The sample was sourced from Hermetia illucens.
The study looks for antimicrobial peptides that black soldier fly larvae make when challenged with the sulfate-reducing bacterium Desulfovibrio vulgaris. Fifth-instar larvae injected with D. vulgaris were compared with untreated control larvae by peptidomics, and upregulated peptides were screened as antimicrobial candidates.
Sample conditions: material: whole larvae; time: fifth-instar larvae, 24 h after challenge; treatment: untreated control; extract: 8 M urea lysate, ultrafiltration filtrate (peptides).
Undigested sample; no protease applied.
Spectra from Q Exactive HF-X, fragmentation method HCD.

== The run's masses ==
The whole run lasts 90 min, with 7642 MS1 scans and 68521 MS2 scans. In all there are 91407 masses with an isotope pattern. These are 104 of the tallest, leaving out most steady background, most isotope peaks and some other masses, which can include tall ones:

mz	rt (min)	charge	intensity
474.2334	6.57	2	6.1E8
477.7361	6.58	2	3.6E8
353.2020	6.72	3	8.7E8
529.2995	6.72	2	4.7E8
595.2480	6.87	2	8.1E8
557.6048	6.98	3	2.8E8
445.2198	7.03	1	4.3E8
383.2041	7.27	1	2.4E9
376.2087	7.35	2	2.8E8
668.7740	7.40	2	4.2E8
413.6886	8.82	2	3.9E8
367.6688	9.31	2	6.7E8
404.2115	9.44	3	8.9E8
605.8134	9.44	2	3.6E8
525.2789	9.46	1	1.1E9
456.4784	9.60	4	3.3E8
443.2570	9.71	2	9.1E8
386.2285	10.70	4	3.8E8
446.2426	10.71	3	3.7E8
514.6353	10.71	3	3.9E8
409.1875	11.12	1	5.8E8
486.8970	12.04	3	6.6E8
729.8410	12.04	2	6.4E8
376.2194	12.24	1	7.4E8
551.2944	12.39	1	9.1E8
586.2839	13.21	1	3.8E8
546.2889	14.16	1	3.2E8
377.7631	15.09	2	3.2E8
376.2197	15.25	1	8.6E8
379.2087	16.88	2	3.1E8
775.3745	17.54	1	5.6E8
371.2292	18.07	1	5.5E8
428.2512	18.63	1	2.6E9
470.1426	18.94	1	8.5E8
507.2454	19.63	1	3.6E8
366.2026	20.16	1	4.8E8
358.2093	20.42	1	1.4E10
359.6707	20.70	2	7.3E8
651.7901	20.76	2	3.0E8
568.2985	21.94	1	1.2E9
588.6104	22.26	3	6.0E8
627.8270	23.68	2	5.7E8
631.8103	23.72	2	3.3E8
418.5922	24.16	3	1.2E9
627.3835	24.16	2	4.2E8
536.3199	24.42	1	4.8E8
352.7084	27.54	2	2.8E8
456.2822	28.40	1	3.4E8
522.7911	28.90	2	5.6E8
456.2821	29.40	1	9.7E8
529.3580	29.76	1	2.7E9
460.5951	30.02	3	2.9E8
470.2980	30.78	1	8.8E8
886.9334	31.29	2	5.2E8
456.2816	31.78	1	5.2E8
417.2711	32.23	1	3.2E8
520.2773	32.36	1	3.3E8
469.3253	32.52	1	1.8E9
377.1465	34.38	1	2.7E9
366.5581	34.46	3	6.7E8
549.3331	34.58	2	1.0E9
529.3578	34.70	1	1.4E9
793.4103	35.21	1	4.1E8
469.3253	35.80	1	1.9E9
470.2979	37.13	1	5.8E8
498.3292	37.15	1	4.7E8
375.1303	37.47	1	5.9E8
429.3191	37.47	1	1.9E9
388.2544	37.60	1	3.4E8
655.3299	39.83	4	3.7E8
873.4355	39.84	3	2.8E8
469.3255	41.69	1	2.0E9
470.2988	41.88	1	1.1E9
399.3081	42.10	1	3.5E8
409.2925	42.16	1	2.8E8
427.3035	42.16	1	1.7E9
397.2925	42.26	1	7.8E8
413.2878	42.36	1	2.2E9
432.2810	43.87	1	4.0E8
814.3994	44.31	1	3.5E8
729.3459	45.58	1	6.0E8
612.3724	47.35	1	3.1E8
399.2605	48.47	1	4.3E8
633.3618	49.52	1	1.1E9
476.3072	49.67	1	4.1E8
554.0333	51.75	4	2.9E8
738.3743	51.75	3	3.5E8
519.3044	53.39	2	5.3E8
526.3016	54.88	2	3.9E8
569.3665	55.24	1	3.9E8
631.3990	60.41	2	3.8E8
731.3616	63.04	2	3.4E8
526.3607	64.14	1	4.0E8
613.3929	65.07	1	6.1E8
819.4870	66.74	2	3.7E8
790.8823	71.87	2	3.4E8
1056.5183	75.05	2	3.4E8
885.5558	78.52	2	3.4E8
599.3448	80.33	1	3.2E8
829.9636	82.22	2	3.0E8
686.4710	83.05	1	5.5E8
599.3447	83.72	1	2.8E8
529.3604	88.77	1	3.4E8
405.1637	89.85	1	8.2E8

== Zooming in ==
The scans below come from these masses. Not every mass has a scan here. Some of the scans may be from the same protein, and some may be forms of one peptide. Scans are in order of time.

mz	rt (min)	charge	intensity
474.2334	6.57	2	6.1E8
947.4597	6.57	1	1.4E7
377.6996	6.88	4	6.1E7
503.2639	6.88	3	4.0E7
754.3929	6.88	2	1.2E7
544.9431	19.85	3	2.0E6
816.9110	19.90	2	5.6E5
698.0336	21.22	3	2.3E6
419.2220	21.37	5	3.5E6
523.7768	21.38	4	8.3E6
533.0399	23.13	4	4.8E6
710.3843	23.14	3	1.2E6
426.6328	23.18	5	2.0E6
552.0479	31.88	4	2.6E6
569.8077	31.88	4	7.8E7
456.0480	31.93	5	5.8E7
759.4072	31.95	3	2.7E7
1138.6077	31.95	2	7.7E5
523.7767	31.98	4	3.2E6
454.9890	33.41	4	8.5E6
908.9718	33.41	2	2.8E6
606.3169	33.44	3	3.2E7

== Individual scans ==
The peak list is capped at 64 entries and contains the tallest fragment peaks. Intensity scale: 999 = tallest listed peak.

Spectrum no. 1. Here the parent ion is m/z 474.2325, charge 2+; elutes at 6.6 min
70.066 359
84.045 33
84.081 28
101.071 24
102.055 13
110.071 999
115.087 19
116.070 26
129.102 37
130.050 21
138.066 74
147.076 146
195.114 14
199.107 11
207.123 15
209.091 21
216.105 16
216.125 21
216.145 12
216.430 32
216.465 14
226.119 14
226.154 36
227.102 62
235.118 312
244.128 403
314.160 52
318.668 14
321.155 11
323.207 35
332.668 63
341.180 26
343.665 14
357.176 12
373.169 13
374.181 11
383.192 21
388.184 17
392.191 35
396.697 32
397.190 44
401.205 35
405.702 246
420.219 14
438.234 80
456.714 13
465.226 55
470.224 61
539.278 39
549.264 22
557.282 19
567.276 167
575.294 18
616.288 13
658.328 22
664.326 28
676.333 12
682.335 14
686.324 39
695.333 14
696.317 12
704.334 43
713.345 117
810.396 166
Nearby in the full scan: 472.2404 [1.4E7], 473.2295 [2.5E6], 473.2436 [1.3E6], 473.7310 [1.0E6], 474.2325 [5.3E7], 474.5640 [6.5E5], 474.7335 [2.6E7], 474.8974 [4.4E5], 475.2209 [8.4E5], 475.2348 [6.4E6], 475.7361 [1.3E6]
Rank 1: HPPKDEPQ
ID confidence: 0.99
Could also be: none
Fragment ions:
70.066 359 imm. P
84.045 33 imm. E-H2O
84.081 28 imm. K-NH3
101.071 24 imm. Q
102.055 13 imm. E
110.071 999 imm. H
115.087 19 unknown
116.070 26 unknown
129.102 37 unknown
130.050 21 y1-NH3
138.066 74 unknown
147.076 146 y1
195.114 14 internal PP
199.107 11 unknown
207.123 15 a2
209.091 21 unknown
216.105 16 unknown
216.125 21 unknown
216.145 12 unknown
216.430 32 unknown
216.465 14 unknown
226.119 14 y2-H2O
226.154 36 internal PK
227.102 62 y2-NH3
235.118 312 b2
244.128 403 y2
314.160 52 b3-H2O
318.668 14 unknown
321.155 11 unknown
323.207 35 internal PPK
332.668 63 unknown
341.180 26 internal PKD
343.665 14 b6-H2O^2
357.176 12 y6^2
373.169 13 y3
374.181 11 unknown
383.192 21 unknown
388.184 17 unknown
392.191 35 b7-H2O^2
396.697 32 y7-H2O^2
397.190 44 y7-NH3^2
401.205 35 unknown
405.702 246 y7^2
420.219 14 unknown
438.234 80 internal PPKD
456.714 13 unknown
465.226 55 parent-H2O^2
470.224 61 internal PKDE
539.278 39 unknown
549.264 22 unknown
557.282 19 b5-H2O
567.276 167 internal PPKDE
575.294 18 b5
616.288 13 y5
658.328 22 unknown
664.326 28 internal PPKDEP
676.333 12 unknown
682.335 14 unknown
686.324 39 b6-H2O
695.333 14 y6-H2O
696.317 12 y6-NH3
704.334 43 b6
713.345 117 y6
810.396 166 y7

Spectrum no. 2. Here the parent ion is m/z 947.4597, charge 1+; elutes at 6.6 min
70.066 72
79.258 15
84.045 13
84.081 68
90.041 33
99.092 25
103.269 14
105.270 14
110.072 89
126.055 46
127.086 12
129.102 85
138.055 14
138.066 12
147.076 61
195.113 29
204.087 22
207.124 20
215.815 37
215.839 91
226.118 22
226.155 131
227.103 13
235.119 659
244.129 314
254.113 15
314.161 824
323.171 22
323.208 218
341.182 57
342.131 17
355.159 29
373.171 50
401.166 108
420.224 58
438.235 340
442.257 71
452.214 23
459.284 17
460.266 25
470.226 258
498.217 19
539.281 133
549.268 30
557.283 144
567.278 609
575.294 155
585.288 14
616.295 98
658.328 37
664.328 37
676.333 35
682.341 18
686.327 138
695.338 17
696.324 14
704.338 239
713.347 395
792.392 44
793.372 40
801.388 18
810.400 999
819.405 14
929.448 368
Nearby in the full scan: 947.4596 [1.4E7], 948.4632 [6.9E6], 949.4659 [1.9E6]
The same neutral mass as scan 1, in a different charge state and at about the same time. Shared peaks include scan 1's b5, b6, y1, y2, y3, y5, y6 and y7.
Rank 1: HPPKDEPQ
ID confidence: 0.99
Could also be: none
Fragment ions:
70.066 72 imm. P
79.258 15 unknown
84.045 13 imm. E-H2O
84.081 68 imm. K-NH3
90.041 33 unknown
99.092 25 unknown
103.269 14 unknown
105.270 14 unknown
110.072 89 imm. H
126.055 46 unknown
127.086 12 unknown
129.102 85 unknown
138.055 14 unknown
138.066 12 unknown
147.076 61 y1
195.113 29 internal PP
204.087 22 unknown
207.124 20 a2
215.815 37 unknown
215.839 91 unknown
226.118 22 y2-H2O
226.155 131 internal PK
227.103 13 internal EP
235.119 659 b2
244.129 314 y2
254.113 15 unknown
314.161 824 unknown
323.171 22 unknown
323.208 218 internal PPK
341.182 57 internal PKD
342.131 17 internal DEP
355.159 29 y3-H2O
373.171 50 y3
401.166 108 unknown
420.224 58 unknown
438.235 340 internal PPKD
442.257 71 b4-H2O
452.214 23 unknown
459.284 17 unknown
460.266 25 b4
470.226 258 internal PKDE
498.217 19 unknown
539.281 133 unknown
549.268 30 unknown
557.283 144 b5-H2O
567.278 609 internal PPKDE
575.294 155 b5
585.288 14 unknown
616.295 98 y5
658.328 37 unknown
664.328 37 internal PPKDEP
676.333 35 unknown
682.341 18 unknown
686.327 138 b6-H2O
695.338 17 y6-H2O
696.324 14 y6-NH3
704.338 239 b6
713.347 395 y6
792.392 44 y7-H2O
793.372 40 y7-NH3
801.388 18 b7
810.400 999 y7
819.405 14 unknown
929.448 368 parent-H2O

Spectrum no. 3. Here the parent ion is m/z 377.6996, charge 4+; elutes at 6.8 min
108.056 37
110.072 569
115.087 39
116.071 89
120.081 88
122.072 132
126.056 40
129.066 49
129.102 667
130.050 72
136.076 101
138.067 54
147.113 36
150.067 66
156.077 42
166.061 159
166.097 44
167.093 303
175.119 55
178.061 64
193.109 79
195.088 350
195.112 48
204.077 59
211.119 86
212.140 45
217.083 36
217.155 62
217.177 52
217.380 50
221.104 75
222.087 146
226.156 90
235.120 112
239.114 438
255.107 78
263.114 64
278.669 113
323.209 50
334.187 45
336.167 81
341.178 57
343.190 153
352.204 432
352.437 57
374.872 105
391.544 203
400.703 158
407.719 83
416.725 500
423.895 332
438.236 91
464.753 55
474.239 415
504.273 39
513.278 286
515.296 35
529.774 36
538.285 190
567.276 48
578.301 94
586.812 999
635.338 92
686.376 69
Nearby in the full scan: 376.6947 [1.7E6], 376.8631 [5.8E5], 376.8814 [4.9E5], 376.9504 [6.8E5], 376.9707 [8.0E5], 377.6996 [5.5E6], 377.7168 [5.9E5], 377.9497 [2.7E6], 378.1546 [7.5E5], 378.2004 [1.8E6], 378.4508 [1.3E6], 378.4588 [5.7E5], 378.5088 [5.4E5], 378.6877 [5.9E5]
Rank 1: THPPKDEPQRRF
ID confidence: 0.99
Could also be: none
Fragment ions:
108.056 37 unknown
110.072 569 imm. H
115.087 39 unknown
116.071 89 unknown
120.081 88 imm. F
122.072 132 unknown
126.056 40 unknown
129.066 49 unknown
129.102 667 unknown
130.050 72 unknown
136.076 101 unknown
138.067 54 unknown
147.113 36 unknown
150.067 66 unknown
156.077 42 unknown
166.061 159 unknown
166.097 44 unknown
167.093 303 unknown
175.119 55 unknown
178.061 64 unknown
193.109 79 unknown
195.088 350 unknown
195.112 48 internal PP
204.077 59 unknown
211.119 86 a2
212.140 45 unknown
217.083 36 unknown
217.155 62 unknown
217.177 52 unknown
217.380 50 unknown
221.104 75 b2-H2O
222.087 146 unknown
226.156 90 internal PK
235.120 112 internal HP
239.114 438 b2
255.107 78 unknown
263.114 64 unknown
278.669 113 unknown
323.209 50 internal PPK
334.187 45 unknown
336.167 81 b3
341.178 57 unknown
343.190 153 unknown
352.204 432 y5^2
352.437 57 y11^4
374.872 105 unknown
391.544 203 y9^3
400.703 158 unknown
407.719 83 y6-H2O^2
416.725 500 y6^2
423.895 332 y10^3
438.236 91 internal PPKD
464.753 55 unknown
474.239 415 y7^2
504.273 39 unknown
513.278 286 unknown
515.296 35 unknown
529.774 36 y8-NH3^2
538.285 190 y8^2
567.276 48 internal PPKDE
578.301 94 y9-NH3^2
586.812 999 y9^2
635.338 92 y10^2
686.376 69 y5-NH3

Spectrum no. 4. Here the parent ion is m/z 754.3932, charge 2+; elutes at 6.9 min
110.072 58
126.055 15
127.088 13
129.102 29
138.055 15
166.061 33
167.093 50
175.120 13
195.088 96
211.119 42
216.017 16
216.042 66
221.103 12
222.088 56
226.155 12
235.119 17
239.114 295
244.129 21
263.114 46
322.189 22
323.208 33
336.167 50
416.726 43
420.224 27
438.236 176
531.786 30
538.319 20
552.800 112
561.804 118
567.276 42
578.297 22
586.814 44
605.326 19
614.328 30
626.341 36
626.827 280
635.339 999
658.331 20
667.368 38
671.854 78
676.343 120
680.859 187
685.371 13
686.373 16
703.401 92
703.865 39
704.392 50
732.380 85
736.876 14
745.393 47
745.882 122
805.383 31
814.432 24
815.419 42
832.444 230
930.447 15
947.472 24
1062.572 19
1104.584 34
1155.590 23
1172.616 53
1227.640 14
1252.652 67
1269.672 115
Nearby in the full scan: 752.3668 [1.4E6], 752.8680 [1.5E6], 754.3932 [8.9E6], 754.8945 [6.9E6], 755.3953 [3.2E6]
Same neutral mass as scan 3, in a different charge state and at about the same time. The peaks in common include scan 3's b2, b3, y6^2, y9^2 and y10^2.
Rank 1: THPPKDEPQRRF
ID confidence: 0.99
Could also be: none
Fragment ions:
110.072 58 imm. H
126.055 15 unknown
127.088 13 unknown
129.102 29 unknown
138.055 15 unknown
166.061 33 unknown
167.093 50 unknown
175.120 13 unknown
195.088 96 unknown
211.119 42 a2
216.017 16 unknown
216.042 66 unknown
221.103 12 b2-H2O
222.088 56 unknown
226.155 12 internal PK
235.119 17 internal HP
239.114 295 b2
244.129 21 internal KD
263.114 46 unknown
322.189 22 y2
323.208 33 internal PPK
336.167 50 b3
416.726 43 y6^2
420.224 27 unknown
438.236 176 internal PPKD
531.786 30 unknown
538.319 20 internal PQRR
552.800 112 unknown
561.804 118 unknown
567.276 42 internal PPKDE
578.297 22 y9-NH3^2
586.814 44 y9^2
605.326 19 unknown
614.328 30 unknown
626.341 36 y10-H2O^2
626.827 280 y10-NH3^2
635.339 999 y10^2
658.331 20 b6-H2O
667.368 38 unknown
671.854 78 b11^2
676.343 120 b6
680.859 187 unknown
685.371 13 unknown
686.373 16 y5-NH3
703.401 92 y5
703.865 39 y11^2
704.392 50 unknown
732.380 85 unknown
736.876 14 unknown
745.393 47 parent-H2O^2
745.882 122 parent-NH3^2
805.383 31 b7
814.432 24 y6-H2O
815.419 42 y6-NH3
832.444 230 y6
930.447 15 y7-NH3
947.472 24 y7
1062.572 19 unknown
1104.584 34 unknown
1155.590 23 y9-NH3
1172.616 53 y9
1227.640 14 unknown
1252.652 67 y10-NH3
1269.672 115 y10

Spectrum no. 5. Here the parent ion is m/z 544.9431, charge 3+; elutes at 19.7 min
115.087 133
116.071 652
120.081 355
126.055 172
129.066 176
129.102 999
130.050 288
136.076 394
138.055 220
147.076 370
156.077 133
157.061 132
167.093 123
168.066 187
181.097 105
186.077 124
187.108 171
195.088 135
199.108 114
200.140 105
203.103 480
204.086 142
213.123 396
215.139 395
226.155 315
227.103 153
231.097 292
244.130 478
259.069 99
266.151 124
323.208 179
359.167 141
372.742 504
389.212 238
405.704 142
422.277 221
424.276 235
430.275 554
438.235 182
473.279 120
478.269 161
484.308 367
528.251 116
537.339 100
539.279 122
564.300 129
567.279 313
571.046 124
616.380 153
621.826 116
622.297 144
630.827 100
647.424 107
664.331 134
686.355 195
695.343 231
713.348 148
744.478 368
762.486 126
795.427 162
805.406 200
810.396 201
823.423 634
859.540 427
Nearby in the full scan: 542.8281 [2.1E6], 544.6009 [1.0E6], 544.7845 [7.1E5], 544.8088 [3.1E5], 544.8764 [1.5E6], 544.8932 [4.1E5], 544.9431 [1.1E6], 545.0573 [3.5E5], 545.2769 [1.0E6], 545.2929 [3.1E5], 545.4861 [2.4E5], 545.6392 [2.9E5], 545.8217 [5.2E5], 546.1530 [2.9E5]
Relative to scan 2, this peptide measures about 685.36 Da heavier. Shared peaks include that scan's y1, y2, y6 and y7.
Rank 1: EWIRTHPPKDEPQ
ID confidence: 0.99
Could also be: none
Fragment ions:
115.087 133 unknown
116.071 652 unknown
120.081 355 unknown
126.055 172 unknown
129.066 176 y1-H2O
129.102 999 unknown
130.050 288 y1-NH3
136.076 394 unknown
138.055 220 unknown
147.076 370 y1
156.077 133 unknown
157.061 132 unknown
167.093 123 unknown
168.066 187 unknown
181.097 105 unknown
186.077 124 unknown
187.108 171 unknown
195.088 135 unknown
199.108 114 unknown
200.140 105 unknown
203.103 480 unknown
204.086 142 unknown
213.123 396 unknown
215.139 395 unknown
226.155 315 unknown
227.103 153 y2-NH3
231.097 292 unknown
244.130 478 y2
259.069 99 unknown
266.151 124 unknown
323.208 179 internal PPK
359.167 141 unknown
372.742 504 unknown
389.212 238 unknown
405.704 142 y7^2
422.277 221 unknown
424.276 235 unknown
430.275 554 unknown
438.235 182 internal PPKD
473.279 120 unknown
478.269 161 unknown
484.308 367 unknown
528.251 116 unknown
537.339 100 unknown
539.279 122 unknown
564.300 129 b9-H2O^2
567.279 313 internal PPKDE
571.046 124 unknown
616.380 153 unknown
621.826 116 b10-H2O^2
622.297 144 unknown
630.827 100 b10^2
647.424 107 unknown
664.331 134 internal PPKDEP
686.355 195 b5
695.343 231 b11^2
713.348 148 y6
744.478 368 unknown
762.486 126 unknown
795.427 162 a6
805.406 200 b6-H2O
810.396 201 y7
823.423 634 b6
859.540 427 unknown

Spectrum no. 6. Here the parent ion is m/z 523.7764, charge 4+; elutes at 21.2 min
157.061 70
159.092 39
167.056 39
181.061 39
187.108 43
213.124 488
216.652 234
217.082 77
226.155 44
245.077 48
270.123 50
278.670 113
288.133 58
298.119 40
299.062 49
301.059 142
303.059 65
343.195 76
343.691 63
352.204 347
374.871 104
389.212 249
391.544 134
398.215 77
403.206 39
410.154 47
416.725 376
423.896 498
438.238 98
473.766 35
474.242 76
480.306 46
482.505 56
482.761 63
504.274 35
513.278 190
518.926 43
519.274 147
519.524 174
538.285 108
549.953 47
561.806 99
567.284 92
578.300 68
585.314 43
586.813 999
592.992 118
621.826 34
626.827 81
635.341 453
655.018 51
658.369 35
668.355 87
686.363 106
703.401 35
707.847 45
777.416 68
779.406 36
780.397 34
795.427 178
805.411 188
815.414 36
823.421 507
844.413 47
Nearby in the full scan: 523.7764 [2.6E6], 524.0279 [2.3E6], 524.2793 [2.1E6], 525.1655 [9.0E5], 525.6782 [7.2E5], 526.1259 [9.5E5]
Compared with scan 5, the neutral mass is about 459.27 Da heavier. The peaks in common include that scan's b5 and b6. Moved by the same mass, divided by the ion's charge: scan 5's y2 to 703.401 (y5 here), y7^2 to 635.341 (y10^2 here).
Rank 1: EWIRTHPPKDEPQRRF
ID confidence: 0.99
Could also be: none
Fragment ions:
157.061 70 unknown
159.092 39 imm. W
167.056 39 unknown
181.061 39 unknown
187.108 43 unknown
213.124 488 unknown
216.652 234 unknown
217.082 77 internal DE-CO
226.155 44 internal PK
245.077 48 internal DE
270.123 50 unknown
278.670 113 unknown
288.133 58 a2
298.119 40 b2-H2O
299.062 49 unknown
301.059 142 unknown
303.059 65 unknown
343.195 76 unknown
343.691 63 unknown
352.204 347 y5^2
374.871 104 unknown
389.212 249 unknown
391.544 134 y9^3
398.215 77 unknown
403.206 39 b6-H2O^2
410.154 47 unknown
416.725 376 y6^2
423.896 498 y10^3
438.238 98 internal PPKD
473.766 35 unknown
474.242 76 y7^2
480.306 46 unknown
482.505 56 unknown
482.761 63 unknown
504.274 35 unknown
513.278 190 unknown
518.926 43 unknown
519.274 147 parent-H2O^4
519.524 174 parent-NH3^4
538.285 108 y8^2
549.953 47 unknown
561.806 99 unknown
567.284 92 unknown
578.300 68 y9-NH3^2
585.314 43 b4
586.813 999 y9^2
592.992 118 y14^3
621.826 34 b10-H2O^2
626.827 81 y10-NH3^2
635.341 453 y10^2
655.018 51 y15^3
658.369 35 a5
668.355 87 b5-H2O
686.363 106 b5
703.401 35 y5
707.847 45 unknown
777.416 68 unknown
779.406 36 unknown
780.397 34 unknown
795.427 178 a6
805.411 188 b6-H2O
815.414 36 y6-NH3
823.421 507 b6
844.413 47 unknown

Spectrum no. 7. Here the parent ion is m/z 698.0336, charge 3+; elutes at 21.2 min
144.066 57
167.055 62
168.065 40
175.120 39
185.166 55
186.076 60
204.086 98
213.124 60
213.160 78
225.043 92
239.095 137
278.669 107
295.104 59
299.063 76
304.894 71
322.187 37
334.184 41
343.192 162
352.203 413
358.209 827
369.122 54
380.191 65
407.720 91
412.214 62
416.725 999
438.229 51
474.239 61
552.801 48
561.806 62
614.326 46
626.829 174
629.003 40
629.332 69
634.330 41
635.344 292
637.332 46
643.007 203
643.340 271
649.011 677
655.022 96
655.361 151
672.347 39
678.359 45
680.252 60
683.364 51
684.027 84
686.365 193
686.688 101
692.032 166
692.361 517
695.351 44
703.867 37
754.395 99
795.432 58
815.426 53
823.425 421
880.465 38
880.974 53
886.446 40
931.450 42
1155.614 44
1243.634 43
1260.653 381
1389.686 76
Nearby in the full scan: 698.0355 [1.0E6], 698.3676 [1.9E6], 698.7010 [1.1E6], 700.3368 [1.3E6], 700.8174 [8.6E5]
Same neutral mass as scan 6, at another charge and at about the same time. The peaks in common include that scan's b5, b6, y5^2, y6^2, y7^2, y10^2 and y15^3.
Rank 1: EWIRTHPPKDEPQRRF
ID confidence: 0.90
Could also be: none
Fragment ions:
144.066 57 unknown
167.055 62 unknown
168.065 40 unknown
175.120 39 unknown
185.166 55 unknown
186.076 60 unknown
204.086 98 unknown
213.124 60 unknown
213.160 78 unknown
225.043 92 unknown
239.095 137 unknown
278.669 107 unknown
295.104 59 unknown
299.063 76 unknown
304.894 71 unknown
322.187 37 y2
334.184 41 unknown
343.192 162 unknown
352.203 413 y5^2
358.209 827 unknown
369.122 54 unknown
380.191 65 unknown
407.720 91 y6-H2O^2
412.214 62 b6^2
416.725 999 y6^2
438.229 51 unknown
474.239 61 y7^2
552.801 48 unknown
561.806 62 unknown
614.326 46 unknown
626.829 174 y10-NH3^2
629.003 40 unknown
629.332 69 unknown
634.330 41 unknown
635.344 292 y10^2
637.332 46 unknown
643.007 203 unknown
643.340 271 unknown
649.011 677 unknown
655.022 96 y15^3
655.361 151 y15^3 M+1
672.347 39 unknown
678.359 45 unknown
680.252 60 unknown
683.364 51 unknown
684.027 84 unknown
686.365 193 b5
686.688 101 unknown
692.032 166 parent-H2O^3
692.361 517 parent-NH3^3
695.351 44 b11^2
703.867 37 y11^2
754.395 99 y12^2
795.432 58 a6
815.426 53 y6-NH3
823.425 421 b6
880.465 38 y14-NH3^2
880.974 53 y14-NH3^2 M+1
886.446 40 unknown
931.450 42 unknown
1155.614 44 unknown
1243.634 43 b10-NH3
1260.653 381 b10
1389.686 76 b11

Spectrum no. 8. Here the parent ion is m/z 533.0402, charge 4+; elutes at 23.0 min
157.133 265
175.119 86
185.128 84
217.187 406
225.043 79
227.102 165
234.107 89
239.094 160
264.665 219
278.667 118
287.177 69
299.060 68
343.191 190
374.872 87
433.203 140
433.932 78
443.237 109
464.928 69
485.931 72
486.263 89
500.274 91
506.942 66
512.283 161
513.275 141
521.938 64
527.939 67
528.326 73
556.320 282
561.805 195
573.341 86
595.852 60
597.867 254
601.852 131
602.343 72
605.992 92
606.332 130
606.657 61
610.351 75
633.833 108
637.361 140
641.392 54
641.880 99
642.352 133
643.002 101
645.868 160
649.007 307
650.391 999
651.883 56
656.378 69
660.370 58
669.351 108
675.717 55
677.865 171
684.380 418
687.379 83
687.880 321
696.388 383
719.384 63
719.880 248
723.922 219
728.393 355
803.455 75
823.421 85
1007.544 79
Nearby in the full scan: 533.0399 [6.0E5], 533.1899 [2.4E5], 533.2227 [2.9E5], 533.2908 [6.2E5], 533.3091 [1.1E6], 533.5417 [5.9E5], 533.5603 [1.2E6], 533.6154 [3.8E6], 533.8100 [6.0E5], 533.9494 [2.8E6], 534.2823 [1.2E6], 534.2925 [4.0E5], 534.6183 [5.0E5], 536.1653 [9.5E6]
Rank 1: ALEWIRTHPPKDEPQRR
ID confidence: 0.90
Could also be: none
Fragment ions:
157.133 265 a2
175.119 86 y1
185.128 84 b2
217.187 406 unknown
225.043 79 unknown
227.102 165 unknown
234.107 89 unknown
239.094 160 unknown
264.665 219 unknown
278.667 118 y4^2
287.177 69 unknown
299.060 68 unknown
343.191 190 y5^2
374.872 87 y9^3
433.203 140 unknown
433.932 78 unknown
443.237 109 unknown
464.928 69 unknown
485.931 72 unknown
486.263 89 unknown
500.274 91 unknown
506.942 66 unknown
512.283 161 unknown
513.275 141 y8^2
521.938 64 unknown
527.939 67 unknown
528.326 73 unknown
556.320 282 unknown
561.805 195 y9^2
573.341 86 unknown
595.852 60 unknown
597.867 254 unknown
601.852 131 unknown
602.343 72 unknown
605.992 92 y14^3
606.332 130 y14^3 M+1
606.657 61 unknown
610.351 75 unknown
633.833 108 unknown
637.361 140 unknown
641.392 54 unknown
641.880 99 unknown
642.352 133 unknown
643.002 101 unknown
645.868 160 unknown
649.007 307 y15^3
650.391 999 unknown
651.883 56 unknown
656.378 69 b11-H2O^2
660.370 58 unknown
669.351 108 unknown
675.717 55 unknown
677.865 171 unknown
684.380 418 unknown
687.379 83 unknown
687.880 321 unknown
696.388 383 unknown
719.384 63 unknown
719.880 248 unknown
723.922 219 unknown
728.393 355 unknown
803.455 75 unknown
823.421 85 unknown
1007.544 79 b8

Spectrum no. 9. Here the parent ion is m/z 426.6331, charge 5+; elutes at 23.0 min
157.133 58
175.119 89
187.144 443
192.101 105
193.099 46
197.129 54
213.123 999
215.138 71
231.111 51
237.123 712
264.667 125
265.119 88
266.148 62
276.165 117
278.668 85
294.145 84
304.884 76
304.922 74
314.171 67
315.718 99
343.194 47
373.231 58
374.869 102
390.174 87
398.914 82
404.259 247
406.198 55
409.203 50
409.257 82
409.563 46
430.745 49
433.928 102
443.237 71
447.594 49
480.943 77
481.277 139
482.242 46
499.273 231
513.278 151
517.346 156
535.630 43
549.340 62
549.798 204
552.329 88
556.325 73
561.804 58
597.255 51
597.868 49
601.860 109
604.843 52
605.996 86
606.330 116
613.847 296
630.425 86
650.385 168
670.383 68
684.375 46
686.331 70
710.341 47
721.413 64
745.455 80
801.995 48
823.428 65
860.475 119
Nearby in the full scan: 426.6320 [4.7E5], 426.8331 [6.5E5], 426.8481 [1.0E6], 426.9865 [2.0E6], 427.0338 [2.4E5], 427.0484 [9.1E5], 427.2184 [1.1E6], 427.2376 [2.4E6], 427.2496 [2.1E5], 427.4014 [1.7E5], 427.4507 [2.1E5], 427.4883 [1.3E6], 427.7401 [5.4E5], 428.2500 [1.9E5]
Same neutral mass as scan 8, in a different charge state and at about the same time. Recurring here: scan 8's y1, y4^2, y5^2, y8^2, y9^2, y9^3 and y14^3.
Rank 1: ALEWIRTHPPKDEPQRR
ID confidence: 0.90
Could also be: none
Fragment ions:
157.133 58 a2
175.119 89 y1
187.144 443 unknown
192.101 105 unknown
193.099 46 unknown
197.129 54 unknown
213.123 999 unknown
215.138 71 unknown
231.111 51 unknown
237.123 712 unknown
264.667 125 unknown
265.119 88 unknown
266.148 62 unknown
276.165 117 unknown
278.668 85 y4^2
294.145 84 unknown
304.884 76 unknown
304.922 74 unknown
314.171 67 b3
315.718 99 unknown
343.194 47 y5^2
373.231 58 unknown
374.869 102 y9^3
390.174 87 unknown
398.914 82 unknown
404.259 247 unknown
406.198 55 unknown
409.203 50 unknown
409.257 82 unknown
409.563 46 unknown
430.745 49 unknown
433.928 102 unknown
443.237 71 unknown
447.594 49 unknown
480.943 77 unknown
481.277 139 unknown
482.242 46 b4-H2O
499.273 231 unknown
513.278 151 y8^2
517.346 156 unknown
535.630 43 unknown
549.340 62 unknown
549.798 204 unknown
552.329 88 unknown
556.325 73 y4
561.804 58 y9^2
597.255 51 unknown
597.868 49 unknown
601.860 109 unknown
604.843 52 unknown
605.996 86 y14^3
606.330 116 y14^3 M+1
613.847 296 unknown
630.425 86 unknown
650.385 168 unknown
670.383 68 unknown
684.375 46 unknown
686.331 70 unknown
710.341 47 unknown
721.413 64 unknown
745.455 80 unknown
801.995 48 unknown
823.428 65 unknown
860.475 119 unknown

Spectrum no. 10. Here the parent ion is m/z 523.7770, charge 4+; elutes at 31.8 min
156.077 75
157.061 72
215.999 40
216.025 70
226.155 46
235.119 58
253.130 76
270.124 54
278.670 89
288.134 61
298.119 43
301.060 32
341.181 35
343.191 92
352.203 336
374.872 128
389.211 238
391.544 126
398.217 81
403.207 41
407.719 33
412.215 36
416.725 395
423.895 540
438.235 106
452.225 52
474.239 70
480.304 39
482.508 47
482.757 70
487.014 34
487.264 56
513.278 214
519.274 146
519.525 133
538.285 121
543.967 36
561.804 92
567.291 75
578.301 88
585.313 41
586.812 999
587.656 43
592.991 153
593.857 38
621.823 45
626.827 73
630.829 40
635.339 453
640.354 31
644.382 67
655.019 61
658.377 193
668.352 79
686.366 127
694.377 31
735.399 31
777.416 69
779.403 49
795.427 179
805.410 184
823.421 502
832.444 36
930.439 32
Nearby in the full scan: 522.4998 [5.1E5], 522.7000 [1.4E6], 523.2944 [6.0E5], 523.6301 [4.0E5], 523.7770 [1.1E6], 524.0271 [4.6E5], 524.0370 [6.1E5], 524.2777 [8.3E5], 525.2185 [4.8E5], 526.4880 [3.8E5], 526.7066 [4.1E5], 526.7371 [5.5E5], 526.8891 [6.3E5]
The same neutral mass as scan 7, in a different charge state, but 11 min later. Shared peaks include that scan's b5, b6, b6^2, y5^2, y6^2, y7^2, y10^2 and y15^3.
Rank 1: EWIRTHPPKDEPQRRF
ID confidence: 0.99
Could also be: none
Fragment ions:
156.077 75 unknown
157.061 72 unknown
215.999 40 unknown
216.025 70 unknown
226.155 46 internal PK
235.119 58 internal HP
253.130 76 unknown
270.124 54 unknown
278.670 89 unknown
288.134 61 a2
298.119 43 b2-H2O
301.060 32 unknown
341.181 35 internal PKD
343.191 92 unknown
352.203 336 y5^2
374.872 128 unknown
389.211 238 unknown
391.544 126 y9^3
398.217 81 unknown
403.207 41 b6-H2O^2
407.719 33 y6-H2O^2
412.215 36 b6^2
416.725 395 y6^2
423.895 540 y10^3
438.235 106 internal PPKD
452.225 52 b7-NH3^2
474.239 70 y7^2
480.304 39 unknown
482.508 47 unknown
482.757 70 unknown
487.014 34 unknown
487.264 56 unknown
513.278 214 unknown
519.274 146 parent-H2O^4
519.525 133 parent-NH3^4
538.285 121 y8^2
543.967 36 unknown
561.804 92 unknown
567.291 75 unknown
578.301 88 y9-NH3^2
585.313 41 b4
586.812 999 y9^2
587.656 43 unknown
592.991 153 y14^3
593.857 38 unknown
621.823 45 b10-H2O^2
626.827 73 y10-NH3^2
630.829 40 b10^2
635.339 453 y10^2
640.354 31 unknown
644.382 67 unknown
655.019 61 y15^3
658.377 193 unknown
668.352 79 b5-H2O
686.366 127 b5
694.377 31 unknown
735.399 31 unknown
777.416 69 unknown
779.403 49 unknown
795.427 179 a6
805.410 184 b6-H2O
823.421 502 b6
832.444 36 y6
930.439 32 y7-NH3

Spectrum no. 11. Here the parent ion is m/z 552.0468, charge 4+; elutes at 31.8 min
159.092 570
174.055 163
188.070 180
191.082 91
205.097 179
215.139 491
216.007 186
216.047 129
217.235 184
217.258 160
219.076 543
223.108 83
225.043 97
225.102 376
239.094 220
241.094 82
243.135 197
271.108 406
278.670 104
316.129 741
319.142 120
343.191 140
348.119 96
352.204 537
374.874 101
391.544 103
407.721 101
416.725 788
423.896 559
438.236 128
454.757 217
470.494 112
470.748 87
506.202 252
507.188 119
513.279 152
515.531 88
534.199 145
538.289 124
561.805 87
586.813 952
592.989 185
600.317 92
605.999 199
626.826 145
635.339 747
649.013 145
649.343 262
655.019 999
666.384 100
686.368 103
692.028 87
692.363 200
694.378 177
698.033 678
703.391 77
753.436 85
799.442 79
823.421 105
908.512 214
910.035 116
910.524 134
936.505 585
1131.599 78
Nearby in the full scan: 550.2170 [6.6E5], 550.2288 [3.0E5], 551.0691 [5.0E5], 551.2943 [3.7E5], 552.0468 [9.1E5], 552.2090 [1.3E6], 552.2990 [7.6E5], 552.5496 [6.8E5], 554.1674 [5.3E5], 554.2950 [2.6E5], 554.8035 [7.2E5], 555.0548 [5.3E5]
Relative to scan 7, this peptide measures about 113.08 Da heavier. The peaks in common include that scan's y5^2, y6^2, y10^2 and y15^3. Moved by the same mass: scan 7's b5 to 799.442 (b6 here), b6 to 936.505 (b7 here).
Rank 1: LEWIRTHPPKDEPQRRF
ID confidence: 0.99
Could also be: none
Fragment ions:
159.092 570 imm. W
174.055 163 unknown
188.070 180 unknown
191.082 91 unknown
205.097 179 unknown
215.139 491 a2
216.007 186 unknown
216.047 129 unknown
217.235 184 unknown
217.258 160 unknown
219.076 543 unknown
223.108 83 unknown
225.043 97 unknown
225.102 376 unknown
239.094 220 unknown
241.094 82 unknown
243.135 197 b2
271.108 406 unknown
278.670 104 unknown
316.129 741 internal EW
319.142 120 unknown
343.191 140 unknown
348.119 96 unknown
352.204 537 y5^2
374.874 101 unknown
391.544 103 y9^3
407.721 101 y6-H2O^2
416.725 788 y6^2
423.896 559 y10^3
438.236 128 internal PPKD
454.757 217 unknown
470.494 112 unknown
470.748 87 unknown
506.202 252 unknown
507.188 119 unknown
513.279 152 unknown
515.531 88 unknown
534.199 145 unknown
538.289 124 y8^2
561.805 87 unknown
586.813 952 y9^2
592.989 185 y14^3
600.317 92 unknown
605.999 199 unknown
626.826 145 y10-NH3^2
635.339 747 y10^2
649.013 145 unknown
649.343 262 unknown
655.019 999 y15^3
666.384 100 unknown
686.368 103 y5-NH3
692.028 87 unknown
692.363 200 unknown
694.378 177 unknown
698.033 678 y16^3
703.391 77 unknown
753.436 85 unknown
799.442 79 b6
823.421 105 unknown
908.512 214 a7
910.035 116 unknown
910.524 134 unknown
936.505 585 b7
1131.599 78 unknown

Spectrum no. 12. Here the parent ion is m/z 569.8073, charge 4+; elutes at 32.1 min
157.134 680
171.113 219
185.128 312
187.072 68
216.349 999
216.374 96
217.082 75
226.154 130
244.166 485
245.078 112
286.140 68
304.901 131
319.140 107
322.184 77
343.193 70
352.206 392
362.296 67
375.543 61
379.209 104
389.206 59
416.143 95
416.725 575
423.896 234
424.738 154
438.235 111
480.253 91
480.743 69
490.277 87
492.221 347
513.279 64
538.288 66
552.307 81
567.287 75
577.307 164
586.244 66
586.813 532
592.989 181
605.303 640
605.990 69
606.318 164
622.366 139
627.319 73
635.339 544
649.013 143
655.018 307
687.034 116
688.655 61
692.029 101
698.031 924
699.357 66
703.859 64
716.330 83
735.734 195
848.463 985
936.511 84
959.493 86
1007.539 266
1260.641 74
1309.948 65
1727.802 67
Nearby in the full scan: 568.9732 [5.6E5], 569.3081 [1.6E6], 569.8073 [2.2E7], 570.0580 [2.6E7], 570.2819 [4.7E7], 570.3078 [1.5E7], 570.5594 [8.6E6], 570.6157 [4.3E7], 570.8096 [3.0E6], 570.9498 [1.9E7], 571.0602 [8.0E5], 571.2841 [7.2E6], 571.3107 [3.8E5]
Compared with scan 11, this peptide measures about 71.04 Da heavier. Recurring here: that scan's y6^2, y8^2, y9^2, y10^2, y10^3, y14^3, y15^3 and y16^3. Moved by the same mass: scan 11's b7 to 1007.539 (b8 here).
Rank 1: ALEWIRTHPPKDEPQRRF
ID confidence: 0.99
Could also be: none
Fragment ions:
157.134 680 a2
171.113 219 unknown
185.128 312 b2
187.072 68 unknown
216.349 999 unknown
216.374 96 unknown
217.082 75 internal DE-CO
226.154 130 internal PK
244.166 485 unknown
245.078 112 internal DE
286.140 68 unknown
304.901 131 unknown
319.140 107 unknown
322.184 77 y2
343.193 70 unknown
352.206 392 y5^2
362.296 67 unknown
375.543 61 unknown
379.209 104 unknown
389.206 59 unknown
416.143 95 unknown
416.725 575 y6^2
423.896 234 y10^3
424.738 154 unknown
438.235 111 internal PPKD
480.253 91 unknown
480.743 69 unknown
490.277 87 unknown
492.221 347 unknown
513.279 64 unknown
538.288 66 y8^2
552.307 81 unknown
567.287 75 unknown
577.307 164 unknown
586.244 66 unknown
586.813 532 y9^2
592.989 181 y14^3
605.303 640 unknown
605.990 69 unknown
606.318 164 unknown
622.366 139 unknown
627.319 73 unknown
635.339 544 y10^2
649.013 143 unknown
655.018 307 y15^3
687.034 116 unknown
688.655 61 unknown
692.029 101 unknown
698.031 924 y16^3
699.357 66 unknown
703.859 64 y11^2
716.330 83 unknown
735.734 195 y17^3
848.463 985 unknown
936.511 84 unknown
959.493 86 unknown
1007.539 266 b8
1260.641 74 unknown
1309.948 65 unknown
1727.802 67 unknown

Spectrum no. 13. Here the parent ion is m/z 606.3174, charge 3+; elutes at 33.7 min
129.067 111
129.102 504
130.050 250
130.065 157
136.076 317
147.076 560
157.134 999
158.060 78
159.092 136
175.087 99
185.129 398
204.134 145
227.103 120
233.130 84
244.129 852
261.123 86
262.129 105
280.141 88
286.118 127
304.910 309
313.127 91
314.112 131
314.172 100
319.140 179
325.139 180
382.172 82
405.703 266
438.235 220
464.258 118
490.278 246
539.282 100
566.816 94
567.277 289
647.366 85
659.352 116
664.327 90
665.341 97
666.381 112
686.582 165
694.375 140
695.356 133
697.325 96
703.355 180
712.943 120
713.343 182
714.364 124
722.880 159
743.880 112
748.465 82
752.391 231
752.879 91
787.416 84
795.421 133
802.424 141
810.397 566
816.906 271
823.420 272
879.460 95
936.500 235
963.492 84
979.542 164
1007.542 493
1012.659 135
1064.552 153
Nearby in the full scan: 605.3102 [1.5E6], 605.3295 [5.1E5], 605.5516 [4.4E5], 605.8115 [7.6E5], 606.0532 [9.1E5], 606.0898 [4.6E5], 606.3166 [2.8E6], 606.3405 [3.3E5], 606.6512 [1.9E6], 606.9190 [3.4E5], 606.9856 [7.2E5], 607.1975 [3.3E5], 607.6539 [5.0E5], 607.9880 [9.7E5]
Compared with scan 5, the neutral mass is about 184.12 Da heavier. Recurring here: scan 5's y1, y2, y6, y7 and y7^2. Moved by the same mass, divided by the ion's charge: scan 5's b6 to 1007.542 (b8 here), b10^2 to 722.880 (b12^2 here), b11^2 to 787.416 (b13^2 here).
Rank 1: ALEWIRTHPPKDEPQ
ID confidence: 0.99
Could also be: none
Fragment ions:
129.067 111 y1-H2O
129.102 504 unknown
130.050 250 y1-NH3
130.065 157 unknown
136.076 317 unknown
147.076 560 y1
157.134 999 a2
158.060 78 unknown
159.092 136 imm. W
175.087 99 unknown
185.129 398 b2
204.134 145 unknown
227.103 120 y2-NH3
233.130 84 unknown
244.129 852 y2
261.123 86 unknown
262.129 105 unknown
280.141 88 unknown
286.118 127 unknown
304.910 309 unknown
313.127 91 unknown
314.112 131 unknown
314.172 100 b3
319.140 179 unknown
325.139 180 unknown
382.172 82 unknown
405.703 266 y7^2
438.235 220 internal PPKD
464.258 118 unknown
490.278 246 unknown
539.282 100 unknown
566.816 94 unknown
567.277 289 internal PPKDE
647.366 85 unknown
659.352 116 y11^2
664.327 90 internal PPKDEP
665.341 97 unknown
666.381 112 unknown
686.582 165 unknown
694.375 140 unknown
695.356 133 unknown
697.325 96 unknown
703.355 180 unknown
712.943 120 unknown
713.343 182 y6
714.364 124 b12-NH3^2
722.880 159 b12^2
743.880 112 y12-NH3^2
748.465 82 unknown
752.391 231 y12^2
752.879 91 unknown
787.416 84 b13^2
795.421 133 unknown
802.424 141 unknown
810.397 566 y7
816.906 271 y13^2
823.420 272 unknown
879.460 95 unknown
936.500 235 unknown
963.492 84 unknown
979.542 164 a8
1007.542 493 b8
1012.659 135 unknown
1064.552 153 unknown

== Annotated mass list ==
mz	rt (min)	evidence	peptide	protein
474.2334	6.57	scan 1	HPPKDEPQ	Uncharacterized protein (A0A7R8UKM0)
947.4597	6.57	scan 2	HPPKDEPQ	Uncharacterized protein (A0A7R8UKM0)
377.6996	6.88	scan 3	THPPKDEPQRRF	Uncharacterized protein (A0A7R8UKM0)
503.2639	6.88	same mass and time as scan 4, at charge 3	THPPKDEPQRRF	Uncharacterized protein (A0A7R8UKM0)
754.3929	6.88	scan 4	THPPKDEPQRRF	Uncharacterized protein (A0A7R8UKM0)
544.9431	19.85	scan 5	EWIRTHPPKDEPQ	Uncharacterized protein (A0A7R8UKM0)
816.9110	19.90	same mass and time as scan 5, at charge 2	EWIRTHPPKDEPQ	Uncharacterized protein (A0A7R8UKM0)
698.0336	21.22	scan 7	EWIRTHPPKDEPQRRF	Uncharacterized protein (A0A7R8UKM0)
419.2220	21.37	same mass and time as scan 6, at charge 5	EWIRTHPPKDEPQRRF	Uncharacterized protein (A0A7R8UKM0)
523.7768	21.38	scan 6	EWIRTHPPKDEPQRRF	Uncharacterized protein (A0A7R8UKM0)
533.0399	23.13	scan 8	ALEWIRTHPPKDEPQRR	Uncharacterized protein (A0A7R8UKM0)
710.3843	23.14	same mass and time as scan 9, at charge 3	ALEWIRTHPPKDEPQRR	Uncharacterized protein (A0A7R8UKM0)
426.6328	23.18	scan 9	ALEWIRTHPPKDEPQRR	Uncharacterized protein (A0A7R8UKM0)
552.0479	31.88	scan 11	LEWIRTHPPKDEPQRRF	Uncharacterized protein (A0A7R8UKM0)
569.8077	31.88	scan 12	ALEWIRTHPPKDEPQRRF	Uncharacterized protein (A0A7R8UKM0)
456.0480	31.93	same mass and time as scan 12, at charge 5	ALEWIRTHPPKDEPQRRF	Uncharacterized protein (A0A7R8UKM0)
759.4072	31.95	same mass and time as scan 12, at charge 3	ALEWIRTHPPKDEPQRRF	Uncharacterized protein (A0A7R8UKM0)
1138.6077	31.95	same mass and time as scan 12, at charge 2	ALEWIRTHPPKDEPQRRF	Uncharacterized protein (A0A7R8UKM0)
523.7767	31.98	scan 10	EWIRTHPPKDEPQRRF	Uncharacterized protein (A0A7R8UKM0)
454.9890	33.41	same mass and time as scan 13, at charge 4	ALEWIRTHPPKDEPQ	Uncharacterized protein (A0A7R8UKM0)
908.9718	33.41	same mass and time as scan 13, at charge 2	ALEWIRTHPPKDEPQ	Uncharacterized protein (A0A7R8UKM0)
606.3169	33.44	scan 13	ALEWIRTHPPKDEPQ	Uncharacterized protein (A0A7R8UKM0)

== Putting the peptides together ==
- Scans 1, 2, 3, 4, 5, 6, 7, 8, 9, 10, 11, 12 and 13: 8 peptides of Uncharacterized protein (HERILL_LOCUS5470, A0A7R8UKM0). These scans cover residues 104-121 of its 121 residues.